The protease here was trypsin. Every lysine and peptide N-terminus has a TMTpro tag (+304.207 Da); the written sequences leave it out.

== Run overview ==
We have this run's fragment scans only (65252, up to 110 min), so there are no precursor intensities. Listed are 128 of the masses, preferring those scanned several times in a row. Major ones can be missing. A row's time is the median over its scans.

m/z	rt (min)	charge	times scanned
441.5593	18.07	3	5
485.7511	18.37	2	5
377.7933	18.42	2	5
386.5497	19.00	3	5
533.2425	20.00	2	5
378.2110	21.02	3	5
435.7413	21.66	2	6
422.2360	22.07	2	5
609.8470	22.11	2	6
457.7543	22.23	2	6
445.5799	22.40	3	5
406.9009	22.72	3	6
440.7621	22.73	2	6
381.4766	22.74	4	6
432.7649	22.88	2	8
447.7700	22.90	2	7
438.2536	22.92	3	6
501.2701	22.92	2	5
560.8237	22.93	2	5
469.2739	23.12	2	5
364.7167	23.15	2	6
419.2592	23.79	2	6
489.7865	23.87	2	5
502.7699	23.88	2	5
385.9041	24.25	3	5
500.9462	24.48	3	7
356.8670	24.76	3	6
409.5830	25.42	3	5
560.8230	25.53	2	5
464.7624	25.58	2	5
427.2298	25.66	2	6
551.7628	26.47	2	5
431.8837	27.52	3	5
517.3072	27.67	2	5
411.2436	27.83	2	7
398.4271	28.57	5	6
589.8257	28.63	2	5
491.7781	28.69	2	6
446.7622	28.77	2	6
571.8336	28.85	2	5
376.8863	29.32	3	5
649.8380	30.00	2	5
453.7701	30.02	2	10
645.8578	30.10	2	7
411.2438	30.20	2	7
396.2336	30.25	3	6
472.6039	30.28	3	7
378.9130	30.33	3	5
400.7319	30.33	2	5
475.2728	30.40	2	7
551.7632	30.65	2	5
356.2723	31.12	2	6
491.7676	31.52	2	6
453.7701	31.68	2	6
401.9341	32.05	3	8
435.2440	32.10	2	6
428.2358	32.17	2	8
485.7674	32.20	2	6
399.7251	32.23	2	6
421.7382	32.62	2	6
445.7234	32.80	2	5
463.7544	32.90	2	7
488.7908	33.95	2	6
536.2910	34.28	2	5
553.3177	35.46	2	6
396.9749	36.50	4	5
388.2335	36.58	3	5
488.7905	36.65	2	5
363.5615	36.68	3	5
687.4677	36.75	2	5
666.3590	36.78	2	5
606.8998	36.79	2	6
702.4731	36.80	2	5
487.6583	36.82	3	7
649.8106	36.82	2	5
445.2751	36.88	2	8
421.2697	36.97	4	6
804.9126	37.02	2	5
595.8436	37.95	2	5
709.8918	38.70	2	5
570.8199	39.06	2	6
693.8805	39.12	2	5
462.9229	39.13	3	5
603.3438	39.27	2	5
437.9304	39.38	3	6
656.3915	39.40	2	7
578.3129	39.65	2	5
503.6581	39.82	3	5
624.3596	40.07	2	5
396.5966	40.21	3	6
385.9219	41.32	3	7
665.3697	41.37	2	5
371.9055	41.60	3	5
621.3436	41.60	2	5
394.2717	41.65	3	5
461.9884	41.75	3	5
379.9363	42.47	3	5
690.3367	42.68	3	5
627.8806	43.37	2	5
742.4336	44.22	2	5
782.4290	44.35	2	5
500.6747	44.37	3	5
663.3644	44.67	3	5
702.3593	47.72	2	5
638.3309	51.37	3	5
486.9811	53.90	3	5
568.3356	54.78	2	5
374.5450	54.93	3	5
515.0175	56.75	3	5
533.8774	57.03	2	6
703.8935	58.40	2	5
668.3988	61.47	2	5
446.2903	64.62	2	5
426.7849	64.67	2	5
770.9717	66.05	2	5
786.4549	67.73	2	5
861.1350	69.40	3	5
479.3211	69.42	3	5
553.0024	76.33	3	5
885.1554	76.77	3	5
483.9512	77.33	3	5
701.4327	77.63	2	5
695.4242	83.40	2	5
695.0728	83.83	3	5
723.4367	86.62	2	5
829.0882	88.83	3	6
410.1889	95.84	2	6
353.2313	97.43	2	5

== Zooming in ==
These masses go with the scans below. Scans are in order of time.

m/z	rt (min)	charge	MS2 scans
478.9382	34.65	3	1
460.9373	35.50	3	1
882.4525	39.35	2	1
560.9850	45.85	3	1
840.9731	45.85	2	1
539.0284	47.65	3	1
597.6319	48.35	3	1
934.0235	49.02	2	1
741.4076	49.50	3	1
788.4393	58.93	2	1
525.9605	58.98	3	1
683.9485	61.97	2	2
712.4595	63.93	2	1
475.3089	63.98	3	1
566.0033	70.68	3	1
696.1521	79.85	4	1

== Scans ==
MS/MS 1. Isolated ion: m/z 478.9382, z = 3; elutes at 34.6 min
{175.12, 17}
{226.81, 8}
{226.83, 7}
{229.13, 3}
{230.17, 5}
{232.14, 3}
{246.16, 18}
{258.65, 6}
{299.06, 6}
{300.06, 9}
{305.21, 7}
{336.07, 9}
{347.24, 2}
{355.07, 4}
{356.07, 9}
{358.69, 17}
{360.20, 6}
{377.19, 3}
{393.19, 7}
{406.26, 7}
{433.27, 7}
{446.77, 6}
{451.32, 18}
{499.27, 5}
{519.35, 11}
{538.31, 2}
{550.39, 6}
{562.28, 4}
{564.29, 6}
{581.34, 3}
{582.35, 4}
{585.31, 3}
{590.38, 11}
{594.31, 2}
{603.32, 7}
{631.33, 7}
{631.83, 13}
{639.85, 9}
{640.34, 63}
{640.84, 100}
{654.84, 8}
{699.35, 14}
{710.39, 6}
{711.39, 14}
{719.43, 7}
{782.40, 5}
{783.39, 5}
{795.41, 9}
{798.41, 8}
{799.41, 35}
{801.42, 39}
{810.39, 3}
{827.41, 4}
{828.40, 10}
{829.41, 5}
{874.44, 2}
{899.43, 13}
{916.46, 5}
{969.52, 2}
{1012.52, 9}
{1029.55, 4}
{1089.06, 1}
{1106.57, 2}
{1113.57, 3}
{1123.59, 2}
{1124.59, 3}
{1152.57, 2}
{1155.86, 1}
Possible peptides:
- TLAEAERQGR (prob. 99%)
Identified fragments:
175.12 y(1)
232.14 y(2)
258.65 y(4)++
305.21 whole tag
358.69 y(6)++
360.20 y(3)
406.26 b(1)
499.27 y(4)-NH3
519.35 b(2)
538.31 b(7)++
590.38 b(3)
699.35 y(6)-NH3
719.43 b(4)
827.41 y(7)-H2O
828.40 y(7)-NH3
899.43 y(8)-NH3
916.46 y(8)
1012.52 y(9)-NH3
1029.55 y(9)

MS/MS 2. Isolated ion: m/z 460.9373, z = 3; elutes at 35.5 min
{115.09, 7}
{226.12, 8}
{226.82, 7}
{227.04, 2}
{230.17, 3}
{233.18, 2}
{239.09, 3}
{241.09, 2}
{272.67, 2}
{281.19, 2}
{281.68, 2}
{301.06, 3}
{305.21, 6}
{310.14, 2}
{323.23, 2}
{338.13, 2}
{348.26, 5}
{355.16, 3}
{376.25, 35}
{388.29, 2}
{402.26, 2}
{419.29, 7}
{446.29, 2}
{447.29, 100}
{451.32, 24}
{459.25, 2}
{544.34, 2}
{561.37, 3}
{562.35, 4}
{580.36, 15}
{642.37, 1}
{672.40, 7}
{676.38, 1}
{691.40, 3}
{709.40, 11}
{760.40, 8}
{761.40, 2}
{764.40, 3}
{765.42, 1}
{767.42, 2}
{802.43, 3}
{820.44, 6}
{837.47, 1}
Possible peptides:
- AAPQEEK (prob. 99%)
Identified fragments:
226.12 int PQ
281.68 y(2)-H2O++
305.21 whole tag
348.26 a(1)
355.16 int PQE
376.25 b(1)
419.29 a(2)
447.29 b(2)
451.32 y(1)
459.25 y(5)-NH3++
544.34 b(3)
562.35 y(2)-H2O
580.36 y(2)
672.40 b(4)
691.40 y(3)-H2O
709.40 y(3)
820.44 y(4)-NH3
837.47 y(4)

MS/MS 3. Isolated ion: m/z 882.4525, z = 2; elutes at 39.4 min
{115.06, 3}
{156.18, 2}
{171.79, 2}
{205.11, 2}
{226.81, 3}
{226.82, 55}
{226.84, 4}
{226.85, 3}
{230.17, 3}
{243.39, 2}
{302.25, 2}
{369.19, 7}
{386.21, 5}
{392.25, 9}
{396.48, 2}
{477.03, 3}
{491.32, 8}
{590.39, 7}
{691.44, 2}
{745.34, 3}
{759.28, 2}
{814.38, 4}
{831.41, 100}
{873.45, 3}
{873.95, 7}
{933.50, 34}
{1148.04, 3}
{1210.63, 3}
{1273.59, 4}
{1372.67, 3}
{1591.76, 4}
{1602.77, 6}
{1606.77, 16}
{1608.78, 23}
Possible peptides:
- SVVNNDPQGYPNR (prob. 90%)
Identified fragments:
369.19 y(3)-NH3
386.21 y(3)
392.25 b(1)
491.32 b(2)
590.39 b(3)
814.38 y(7)-NH3
831.41 y(7)
873.45 precursor-H2O++
873.95 precursor-NH3++
933.50 b(6)
1273.59 y(11)
1372.67 y(12)

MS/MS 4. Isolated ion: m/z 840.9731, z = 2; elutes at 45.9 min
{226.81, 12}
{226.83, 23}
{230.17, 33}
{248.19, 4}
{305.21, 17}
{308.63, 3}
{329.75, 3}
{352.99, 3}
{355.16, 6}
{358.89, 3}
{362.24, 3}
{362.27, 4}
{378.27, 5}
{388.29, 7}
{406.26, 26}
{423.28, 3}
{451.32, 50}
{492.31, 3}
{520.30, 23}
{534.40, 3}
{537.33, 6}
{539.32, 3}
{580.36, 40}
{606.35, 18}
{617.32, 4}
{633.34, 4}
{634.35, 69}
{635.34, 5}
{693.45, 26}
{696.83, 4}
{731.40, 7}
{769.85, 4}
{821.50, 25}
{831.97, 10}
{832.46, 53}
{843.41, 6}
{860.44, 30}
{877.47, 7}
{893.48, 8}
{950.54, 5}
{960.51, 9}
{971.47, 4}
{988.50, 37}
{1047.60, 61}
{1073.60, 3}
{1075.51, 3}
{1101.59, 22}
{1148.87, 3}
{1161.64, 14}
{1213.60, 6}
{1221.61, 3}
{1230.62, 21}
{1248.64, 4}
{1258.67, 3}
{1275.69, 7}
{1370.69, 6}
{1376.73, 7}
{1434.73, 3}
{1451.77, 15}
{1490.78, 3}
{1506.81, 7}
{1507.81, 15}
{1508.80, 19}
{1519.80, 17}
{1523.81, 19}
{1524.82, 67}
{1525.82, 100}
Possible peptides:
- TNNPEQLEK (prob. 99%)
Identified fragments:
305.21 whole tag
355.16 int PEQ
378.27 a(1)
406.26 b(1)
451.32 y(1)
492.31 a(2)
520.30 b(2)
580.36 y(2)
606.35 a(3)
617.32 b(3)-NH3
634.35 b(3)
693.45 y(3)
731.40 b(4)
821.50 y(4)
831.97 precursor-H2O++
832.46 precursor-NH3++
843.41 b(5)-NH3
860.44 b(5)
950.54 y(5)
960.51 a(6)
971.47 b(6)-NH3
988.50 b(6)
1047.60 y(6)
1101.59 b(7)
1161.64 y(7)
1213.60 b(8)-NH3
1230.62 b(8)
1258.67 y(8)-NH3
1275.69 y(8)

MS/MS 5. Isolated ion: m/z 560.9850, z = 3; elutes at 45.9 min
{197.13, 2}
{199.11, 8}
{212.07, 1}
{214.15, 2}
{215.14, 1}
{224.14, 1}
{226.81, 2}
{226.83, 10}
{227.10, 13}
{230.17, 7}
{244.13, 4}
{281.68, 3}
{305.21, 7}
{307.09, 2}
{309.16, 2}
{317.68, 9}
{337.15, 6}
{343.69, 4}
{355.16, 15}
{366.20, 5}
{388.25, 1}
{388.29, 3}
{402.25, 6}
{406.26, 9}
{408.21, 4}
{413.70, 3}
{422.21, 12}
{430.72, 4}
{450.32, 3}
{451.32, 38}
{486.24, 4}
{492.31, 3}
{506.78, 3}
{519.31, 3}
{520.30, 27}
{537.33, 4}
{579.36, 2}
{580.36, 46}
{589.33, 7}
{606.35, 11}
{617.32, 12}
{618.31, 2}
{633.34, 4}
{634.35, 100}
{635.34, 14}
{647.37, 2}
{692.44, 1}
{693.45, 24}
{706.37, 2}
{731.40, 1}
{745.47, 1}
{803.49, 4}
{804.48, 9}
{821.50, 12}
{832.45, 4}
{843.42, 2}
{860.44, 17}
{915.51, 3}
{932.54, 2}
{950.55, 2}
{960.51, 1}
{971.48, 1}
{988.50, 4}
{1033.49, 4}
The same neutral mass as scan 4, at another charge and at about the same time. Shared peaks include that scan's b(4), b(5), b(6), y(1), y(2), y(3), y(4) and y(5).
Possible peptides:
- TNNPEQLEK (prob. 99%)
Identified fragments:
199.11 int PE-CO
227.10 int PE
281.68 y(2)-H2O++
305.21 whole tag
337.15 int PEQ-H2O
355.16 int PEQ
402.25 y(4)-H2O++
406.26 b(1)
451.32 y(1)
492.31 a(2)
520.30 b(2)
580.36 y(2)
606.35 a(3)
617.32 b(3)-NH3
634.35 b(3)
693.45 y(3)
731.40 b(4)
803.49 y(4)-H2O
804.48 y(4)-NH3
821.50 y(4)
832.45 a(5)
843.42 b(5)-NH3
860.44 b(5)
932.54 y(5)-H2O
950.55 y(5)
960.51 a(6)
971.48 b(6)-NH3
988.50 b(6)

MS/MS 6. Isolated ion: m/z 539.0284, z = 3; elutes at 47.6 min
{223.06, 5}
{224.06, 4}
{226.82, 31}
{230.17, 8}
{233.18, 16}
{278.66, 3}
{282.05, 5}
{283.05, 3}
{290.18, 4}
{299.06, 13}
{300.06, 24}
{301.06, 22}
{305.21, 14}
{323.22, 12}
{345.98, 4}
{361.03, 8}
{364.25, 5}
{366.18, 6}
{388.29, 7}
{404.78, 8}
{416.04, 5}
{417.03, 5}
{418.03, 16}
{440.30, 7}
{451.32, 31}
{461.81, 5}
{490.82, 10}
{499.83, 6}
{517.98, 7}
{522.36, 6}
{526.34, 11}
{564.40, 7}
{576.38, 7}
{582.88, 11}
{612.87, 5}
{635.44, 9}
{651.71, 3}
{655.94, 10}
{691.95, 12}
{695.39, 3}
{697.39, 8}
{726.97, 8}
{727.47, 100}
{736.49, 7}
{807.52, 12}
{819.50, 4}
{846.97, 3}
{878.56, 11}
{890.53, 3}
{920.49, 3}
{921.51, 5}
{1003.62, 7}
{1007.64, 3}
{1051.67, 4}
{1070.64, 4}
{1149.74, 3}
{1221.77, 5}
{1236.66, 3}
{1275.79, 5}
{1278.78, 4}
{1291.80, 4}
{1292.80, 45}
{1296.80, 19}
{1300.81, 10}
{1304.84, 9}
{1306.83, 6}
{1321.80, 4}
Possible peptides:
- KAATALK (prob. 99%)
Identified fragments:
305.21 whole tag
404.78 b(2)++
440.30 b(3)++
451.32 y(1)
490.82 b(4)++
526.34 b(5)++
564.40 y(2)
582.88 b(6)++
635.44 y(3)
736.49 y(4)
807.52 y(5)
878.56 y(6)
1051.67 b(5)

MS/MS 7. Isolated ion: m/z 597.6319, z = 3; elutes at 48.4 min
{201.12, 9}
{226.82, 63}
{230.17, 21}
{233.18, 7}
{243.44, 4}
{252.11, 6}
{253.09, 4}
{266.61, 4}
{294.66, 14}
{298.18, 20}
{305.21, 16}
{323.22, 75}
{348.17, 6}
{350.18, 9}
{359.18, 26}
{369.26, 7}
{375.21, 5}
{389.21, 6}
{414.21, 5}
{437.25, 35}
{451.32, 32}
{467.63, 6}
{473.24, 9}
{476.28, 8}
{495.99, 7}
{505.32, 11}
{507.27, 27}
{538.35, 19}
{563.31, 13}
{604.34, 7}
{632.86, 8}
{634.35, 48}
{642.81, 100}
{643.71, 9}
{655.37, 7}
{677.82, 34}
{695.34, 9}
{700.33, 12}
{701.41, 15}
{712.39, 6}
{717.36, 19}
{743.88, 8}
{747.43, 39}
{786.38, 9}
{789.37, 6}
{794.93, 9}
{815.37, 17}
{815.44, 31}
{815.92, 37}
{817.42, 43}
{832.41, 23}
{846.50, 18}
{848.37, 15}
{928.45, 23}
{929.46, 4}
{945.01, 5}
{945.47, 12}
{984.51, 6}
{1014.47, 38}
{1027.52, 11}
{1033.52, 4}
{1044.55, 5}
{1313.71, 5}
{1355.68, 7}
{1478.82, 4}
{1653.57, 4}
Possible peptides:
- SN[+0.9840]NRPMAYDYVR (prob. 45%)
Identified fragments:
305.21 whole tag
389.21 b(4)++
437.25 y(3)
507.27 b(2)
642.81 y(10)++
677.82 b(9)++
786.38 y(6)
1014.47 y(8)

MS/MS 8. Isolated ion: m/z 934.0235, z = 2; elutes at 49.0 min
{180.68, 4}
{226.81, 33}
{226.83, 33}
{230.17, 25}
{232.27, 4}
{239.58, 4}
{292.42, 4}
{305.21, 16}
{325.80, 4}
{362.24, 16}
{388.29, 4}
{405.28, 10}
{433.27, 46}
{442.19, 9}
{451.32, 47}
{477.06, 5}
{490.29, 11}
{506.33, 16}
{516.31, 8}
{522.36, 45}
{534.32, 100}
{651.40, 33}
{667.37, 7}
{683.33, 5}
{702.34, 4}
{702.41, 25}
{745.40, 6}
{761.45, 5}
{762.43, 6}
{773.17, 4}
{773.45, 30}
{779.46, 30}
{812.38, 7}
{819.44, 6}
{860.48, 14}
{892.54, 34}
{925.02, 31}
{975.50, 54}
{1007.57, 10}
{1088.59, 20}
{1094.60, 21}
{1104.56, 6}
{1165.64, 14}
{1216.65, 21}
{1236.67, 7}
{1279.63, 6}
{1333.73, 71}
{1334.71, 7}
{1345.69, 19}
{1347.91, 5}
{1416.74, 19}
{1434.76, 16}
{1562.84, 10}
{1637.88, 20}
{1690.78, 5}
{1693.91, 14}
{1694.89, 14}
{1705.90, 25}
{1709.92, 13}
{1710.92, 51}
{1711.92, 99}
Possible peptides:
- GATPAASDIQEAK (prob. 99%)
Identified fragments:
305.21 whole tag
362.24 b(1)
405.28 a(2)
433.27 b(2)
442.19 int PAASD
451.32 y(1)
506.33 a(3)
516.31 b(3)-H2O
522.36 y(2)
534.32 b(3)
651.40 y(3)
667.37 y(10)++
702.41 b(5)
761.45 y(4)-H2O
762.43 y(4)-NH3
773.45 b(6)
779.46 y(4)
860.48 b(7)
892.54 y(5)
925.02 precursor-H2O++
975.50 b(8)
1007.57 y(6)
1088.59 b(9)
1094.60 y(7)
1165.64 y(8)
1216.65 b(10)
1236.67 y(9)
1333.73 y(10)
1345.69 b(11)
1416.74 b(12)
1434.76 y(11)

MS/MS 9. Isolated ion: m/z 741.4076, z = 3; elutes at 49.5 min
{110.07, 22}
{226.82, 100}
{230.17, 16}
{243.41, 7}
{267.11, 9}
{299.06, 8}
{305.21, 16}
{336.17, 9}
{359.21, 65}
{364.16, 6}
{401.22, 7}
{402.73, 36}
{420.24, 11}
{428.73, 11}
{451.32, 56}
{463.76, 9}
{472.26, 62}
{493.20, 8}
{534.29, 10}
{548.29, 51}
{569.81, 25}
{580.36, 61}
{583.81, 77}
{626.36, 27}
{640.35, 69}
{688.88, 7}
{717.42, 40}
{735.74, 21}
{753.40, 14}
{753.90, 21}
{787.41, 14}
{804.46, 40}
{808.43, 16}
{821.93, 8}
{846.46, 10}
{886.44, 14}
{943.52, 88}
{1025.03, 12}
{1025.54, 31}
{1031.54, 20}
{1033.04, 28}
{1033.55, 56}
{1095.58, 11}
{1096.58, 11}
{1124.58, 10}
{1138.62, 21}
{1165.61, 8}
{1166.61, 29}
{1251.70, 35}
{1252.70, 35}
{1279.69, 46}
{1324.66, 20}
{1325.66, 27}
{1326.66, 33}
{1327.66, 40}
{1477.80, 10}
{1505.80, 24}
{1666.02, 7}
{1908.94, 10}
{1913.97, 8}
Possible peptides:
- DRIDYQALPEHEK (prob. 99%)
Identified fragments:
110.07 imm H
267.11 int EH
305.21 whole tag
359.21 y(3)++
364.16 int PEH
402.73 b(4)++
420.24 b(1)
451.32 y(1)
472.26 y(5)++
493.20 int PEHE
548.29 b(6)++
580.36 y(2)
583.81 b(7)++
640.35 b(8)++
688.88 b(9)++
717.42 y(3)
735.74 precursor-NH3+++
753.40 b(10)++
753.90 b(10)++ 13C
804.46 b(4)
821.93 b(11)++
846.46 y(4)
886.44 b(12)++
943.52 y(5)
1095.58 b(6)
1138.62 a(7)
1166.61 b(7)
1251.70 a(8)
1252.70 a(8) 13C
1279.69 b(8)
1477.80 a(10)
1505.80 b(10)

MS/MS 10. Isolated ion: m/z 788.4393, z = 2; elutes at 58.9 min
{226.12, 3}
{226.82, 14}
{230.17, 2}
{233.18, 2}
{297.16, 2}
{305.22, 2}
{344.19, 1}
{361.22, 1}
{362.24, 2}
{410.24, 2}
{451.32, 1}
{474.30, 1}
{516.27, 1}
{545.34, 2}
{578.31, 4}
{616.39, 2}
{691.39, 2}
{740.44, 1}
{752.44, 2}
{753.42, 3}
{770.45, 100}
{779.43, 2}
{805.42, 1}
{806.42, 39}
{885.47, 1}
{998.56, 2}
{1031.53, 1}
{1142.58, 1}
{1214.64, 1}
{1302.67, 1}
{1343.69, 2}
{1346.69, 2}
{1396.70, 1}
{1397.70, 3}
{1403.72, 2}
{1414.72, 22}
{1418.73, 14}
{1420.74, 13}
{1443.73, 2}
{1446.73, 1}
Possible peptides:
- GSELDPQALSVR (prob. 99%)
Identified fragments:
226.12 int PQ
297.16 int PQA
305.22 whole tag
344.19 y(3)-NH3
361.22 y(3)
362.24 b(1)
410.24 int PQAL
474.30 y(4)
545.34 y(5)
578.31 b(3)
691.39 b(4)
752.44 y(7)-H2O
753.42 y(7)-NH3
770.45 y(7)
779.43 precursor-H2O++
806.42 b(5)
885.47 y(8)
998.56 y(9)
1031.53 b(7)
1214.64 y(11)
1302.67 b(10)

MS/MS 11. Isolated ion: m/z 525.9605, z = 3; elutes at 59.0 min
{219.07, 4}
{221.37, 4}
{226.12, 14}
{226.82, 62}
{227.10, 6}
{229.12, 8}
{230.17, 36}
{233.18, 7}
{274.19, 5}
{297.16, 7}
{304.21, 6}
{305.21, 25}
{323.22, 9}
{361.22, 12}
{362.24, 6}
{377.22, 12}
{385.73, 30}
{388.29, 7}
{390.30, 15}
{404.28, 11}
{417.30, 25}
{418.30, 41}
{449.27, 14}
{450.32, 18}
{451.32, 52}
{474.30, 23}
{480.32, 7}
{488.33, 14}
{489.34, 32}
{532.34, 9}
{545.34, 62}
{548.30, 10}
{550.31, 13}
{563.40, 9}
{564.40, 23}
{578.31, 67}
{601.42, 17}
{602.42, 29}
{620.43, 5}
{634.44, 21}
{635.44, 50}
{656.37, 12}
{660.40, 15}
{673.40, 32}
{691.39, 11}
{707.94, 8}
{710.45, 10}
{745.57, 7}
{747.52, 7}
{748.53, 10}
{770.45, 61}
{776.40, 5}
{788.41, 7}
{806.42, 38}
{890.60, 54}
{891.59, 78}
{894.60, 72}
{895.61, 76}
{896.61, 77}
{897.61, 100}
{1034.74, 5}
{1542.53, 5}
Same neutral mass as scan 10, at another charge and at about the same time. Shared peaks include scan 10's b(1), b(3), b(4), b(5), y(3), y(4), y(5) and y(7).
Possible peptides:
- GSELDPQALSVR (prob. 99%)
Identified fragments:
274.19 y(2)
297.16 int PQA
305.21 whole tag
361.22 y(3)
362.24 b(1)
377.22 y(7)-NH3++
385.73 y(7)++
449.27 b(2)
474.30 y(4)
545.34 y(5)
550.31 a(3)
578.31 b(3)
656.37 y(6)-NH3
673.40 y(6)
691.39 b(4)
770.45 y(7)
788.41 b(5)-H2O
806.42 b(5)

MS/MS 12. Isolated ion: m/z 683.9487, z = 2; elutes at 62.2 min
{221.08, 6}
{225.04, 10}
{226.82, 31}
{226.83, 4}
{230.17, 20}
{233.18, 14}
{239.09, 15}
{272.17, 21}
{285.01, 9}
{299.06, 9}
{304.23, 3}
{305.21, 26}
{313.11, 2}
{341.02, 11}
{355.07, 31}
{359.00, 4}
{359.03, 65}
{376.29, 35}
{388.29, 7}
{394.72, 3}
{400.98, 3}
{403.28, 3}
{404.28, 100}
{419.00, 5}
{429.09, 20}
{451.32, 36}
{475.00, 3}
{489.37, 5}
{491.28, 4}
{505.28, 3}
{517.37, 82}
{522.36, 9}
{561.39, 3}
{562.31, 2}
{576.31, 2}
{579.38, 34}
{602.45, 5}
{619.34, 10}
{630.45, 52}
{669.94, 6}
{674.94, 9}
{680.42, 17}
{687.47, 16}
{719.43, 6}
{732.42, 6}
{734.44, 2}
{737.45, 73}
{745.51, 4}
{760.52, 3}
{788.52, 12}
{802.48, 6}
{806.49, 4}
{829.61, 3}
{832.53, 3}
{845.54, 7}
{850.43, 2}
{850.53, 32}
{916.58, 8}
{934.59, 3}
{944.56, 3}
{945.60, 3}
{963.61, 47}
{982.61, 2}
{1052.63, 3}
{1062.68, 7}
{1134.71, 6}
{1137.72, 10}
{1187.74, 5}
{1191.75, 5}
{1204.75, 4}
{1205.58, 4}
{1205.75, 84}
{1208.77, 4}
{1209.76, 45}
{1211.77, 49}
Possible peptides:
- VLIGTGAK (prob. 99%)
Identified fragments:
305.21 whole tag
376.29 a(1)
404.28 b(1)
451.32 y(1)
489.37 a(2)
517.37 b(2)
522.36 y(2)
579.38 y(3)
602.45 a(3)
630.45 b(3)
674.94 precursor-H2O++
680.42 y(4)
687.47 b(4)
719.43 y(5)-H2O
737.45 y(5)
760.52 a(5)
788.52 b(5)
832.53 y(6)-H2O
845.54 b(6)
850.53 y(6)
916.58 b(7)
945.60 y(7)-H2O
963.61 y(7)

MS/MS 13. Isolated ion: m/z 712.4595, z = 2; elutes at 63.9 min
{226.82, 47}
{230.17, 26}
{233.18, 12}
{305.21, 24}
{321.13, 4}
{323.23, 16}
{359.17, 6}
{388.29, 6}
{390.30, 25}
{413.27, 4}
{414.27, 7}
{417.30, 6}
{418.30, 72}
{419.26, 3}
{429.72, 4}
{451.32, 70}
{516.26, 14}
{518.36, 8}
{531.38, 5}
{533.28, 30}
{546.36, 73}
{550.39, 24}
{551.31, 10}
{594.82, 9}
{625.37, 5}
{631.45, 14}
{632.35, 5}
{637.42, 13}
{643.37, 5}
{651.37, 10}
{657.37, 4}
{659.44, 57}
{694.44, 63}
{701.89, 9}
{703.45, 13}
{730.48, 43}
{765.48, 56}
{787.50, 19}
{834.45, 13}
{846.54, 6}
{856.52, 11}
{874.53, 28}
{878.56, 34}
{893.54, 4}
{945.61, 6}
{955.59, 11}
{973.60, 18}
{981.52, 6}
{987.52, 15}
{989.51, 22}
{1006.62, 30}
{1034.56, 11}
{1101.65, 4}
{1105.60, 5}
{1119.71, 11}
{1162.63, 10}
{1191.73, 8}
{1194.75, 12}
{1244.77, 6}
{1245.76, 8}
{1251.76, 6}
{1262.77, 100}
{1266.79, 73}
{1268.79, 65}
Possible peptides:
- LQLAGSVK (prob. 99%)
Identified fragments:
305.21 whole tag
390.30 a(1)
418.30 b(1)
451.32 y(1)
518.36 a(2)
546.36 b(2)
550.39 y(2)
631.45 a(3)
637.42 y(3)
659.44 b(3)
694.44 y(4)
703.45 precursor-H2O++
730.48 b(4)
765.48 y(5)
787.50 b(5)
846.54 a(6)
856.52 b(6)-H2O
874.53 b(6)
878.56 y(6)
945.61 a(7)
955.59 b(7)-H2O
973.60 b(7)
1006.62 y(7)

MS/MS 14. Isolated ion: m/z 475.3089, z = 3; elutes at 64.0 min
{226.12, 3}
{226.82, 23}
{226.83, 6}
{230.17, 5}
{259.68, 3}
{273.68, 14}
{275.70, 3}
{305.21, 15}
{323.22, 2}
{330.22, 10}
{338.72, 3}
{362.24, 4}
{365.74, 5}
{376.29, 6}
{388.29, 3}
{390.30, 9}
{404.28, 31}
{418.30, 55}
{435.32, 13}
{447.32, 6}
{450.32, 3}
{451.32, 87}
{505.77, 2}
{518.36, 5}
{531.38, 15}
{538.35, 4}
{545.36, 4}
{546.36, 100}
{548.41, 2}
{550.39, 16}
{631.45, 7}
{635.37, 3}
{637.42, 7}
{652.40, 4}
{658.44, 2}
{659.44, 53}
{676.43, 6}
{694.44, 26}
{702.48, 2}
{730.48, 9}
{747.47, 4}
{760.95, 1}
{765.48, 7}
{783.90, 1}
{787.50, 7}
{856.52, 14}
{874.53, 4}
Same neutral mass as scan 13, in a different charge state and at about the same time. Recurring here: that scan's b(4), b(5), b(6), y(1), y(2), y(3), y(4) and y(5).
Possible peptides:
- LQLAGSVK (prob. 99%)
Identified fragments:
275.70 y(2)++
305.21 whole tag
338.72 y(4)-H2O++
390.30 a(1)
418.30 b(1)
451.32 y(1)
518.36 a(2)
546.36 b(2)
550.39 y(2)
631.45 a(3)
637.42 y(3)
659.44 b(3)
676.43 y(4)-H2O
694.44 y(4)
702.48 a(4)
730.48 b(4)
747.47 y(5)-H2O
765.48 y(5)
787.50 b(5)
856.52 b(6)-H2O
874.53 b(6)

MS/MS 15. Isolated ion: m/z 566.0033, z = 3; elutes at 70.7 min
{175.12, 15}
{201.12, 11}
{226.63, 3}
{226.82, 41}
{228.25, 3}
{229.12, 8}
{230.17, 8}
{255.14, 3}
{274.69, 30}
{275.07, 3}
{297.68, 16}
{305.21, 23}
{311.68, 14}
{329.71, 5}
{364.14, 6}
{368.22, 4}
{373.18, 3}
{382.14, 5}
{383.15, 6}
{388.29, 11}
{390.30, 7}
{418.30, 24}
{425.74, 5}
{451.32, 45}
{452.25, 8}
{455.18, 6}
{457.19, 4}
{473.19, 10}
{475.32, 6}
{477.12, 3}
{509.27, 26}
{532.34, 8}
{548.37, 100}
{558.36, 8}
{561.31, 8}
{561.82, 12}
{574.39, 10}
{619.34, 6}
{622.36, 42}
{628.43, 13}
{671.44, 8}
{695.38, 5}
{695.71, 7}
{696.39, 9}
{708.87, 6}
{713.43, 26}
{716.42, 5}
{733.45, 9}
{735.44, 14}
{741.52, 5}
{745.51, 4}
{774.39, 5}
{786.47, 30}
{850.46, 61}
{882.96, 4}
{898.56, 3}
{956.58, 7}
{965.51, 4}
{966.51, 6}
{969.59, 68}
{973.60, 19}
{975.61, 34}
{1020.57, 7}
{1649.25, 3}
Possible peptides:
- M[+15.9949]GLLDIGQPK (prob. 99%)
Identified fragments:
274.69 y(2)++
305.21 whole tag
451.32 y(1)
452.25 b(1)
509.27 b(2)
548.37 y(2)
558.36 b(3)-CH4SO
622.36 b(3)
671.44 b(4)-CH4SO
716.42 y(4)-NH3
733.45 y(4)
735.44 b(4)
786.47 b(5)-CH4SO
850.46 b(5)
1020.57 b(7)

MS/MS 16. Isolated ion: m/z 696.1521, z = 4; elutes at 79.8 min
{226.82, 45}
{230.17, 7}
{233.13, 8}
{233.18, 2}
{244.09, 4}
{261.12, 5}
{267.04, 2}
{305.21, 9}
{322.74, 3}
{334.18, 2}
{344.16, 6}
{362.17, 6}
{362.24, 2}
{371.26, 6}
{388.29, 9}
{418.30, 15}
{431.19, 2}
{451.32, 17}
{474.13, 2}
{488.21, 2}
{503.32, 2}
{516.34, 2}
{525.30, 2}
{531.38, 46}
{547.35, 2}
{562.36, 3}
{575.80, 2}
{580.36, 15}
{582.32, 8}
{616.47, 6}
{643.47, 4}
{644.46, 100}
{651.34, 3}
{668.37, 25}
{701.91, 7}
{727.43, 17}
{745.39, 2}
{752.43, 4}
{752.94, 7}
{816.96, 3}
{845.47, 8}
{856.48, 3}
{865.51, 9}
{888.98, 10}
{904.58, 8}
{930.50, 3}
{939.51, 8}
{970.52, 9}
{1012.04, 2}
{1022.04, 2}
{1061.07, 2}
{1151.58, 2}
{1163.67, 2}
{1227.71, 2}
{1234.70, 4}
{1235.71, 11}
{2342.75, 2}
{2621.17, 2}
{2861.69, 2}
Possible peptides:
- LLLPYTSGETKNEFEK (prob. 99%)
Identified fragments:
233.13 int PY-CO
244.09 int NE
261.12 int PY
305.21 whole tag
344.16 int PYT-H2O
362.17 int PYT
418.30 b(1)
451.32 y(1)
531.38 b(2)
547.35 int KN
562.36 y(2)-H2O
580.36 y(2)
616.47 a(3)
644.46 b(3)
701.91 y(6)++
727.43 y(3)
752.43 y(7)++
816.96 y(8)++
845.47 y(9)++
856.48 y(4)
888.98 y(10)++
904.58 b(5)
930.50 y(11)-H2O++
939.51 y(11)++
970.52 y(5)
1012.04 y(12)-H2O++

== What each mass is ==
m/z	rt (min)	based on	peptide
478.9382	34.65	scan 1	TLAEAERQGR
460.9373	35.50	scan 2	AAPQEEK
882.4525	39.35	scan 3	SVVNNDPQGYPNR
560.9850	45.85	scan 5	TNNPEQLEK
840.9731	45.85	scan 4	TNNPEQLEK
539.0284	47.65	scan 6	KAATALK
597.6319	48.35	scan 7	SN[+0.9840]NRPMAYDYVR (only a guess)
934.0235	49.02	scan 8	GATPAASDIQEAK
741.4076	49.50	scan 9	DRIDYQALPEHEK
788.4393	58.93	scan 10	GSELDPQALSVR
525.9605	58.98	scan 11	GSELDPQALSVR
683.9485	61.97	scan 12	VLIGTGAK
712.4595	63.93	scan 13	LQLAGSVK
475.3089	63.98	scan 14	LQLAGSVK
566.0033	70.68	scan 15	M[+15.9949]GLLDIGQPK
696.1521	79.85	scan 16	LLLPYTSGETKNEFEK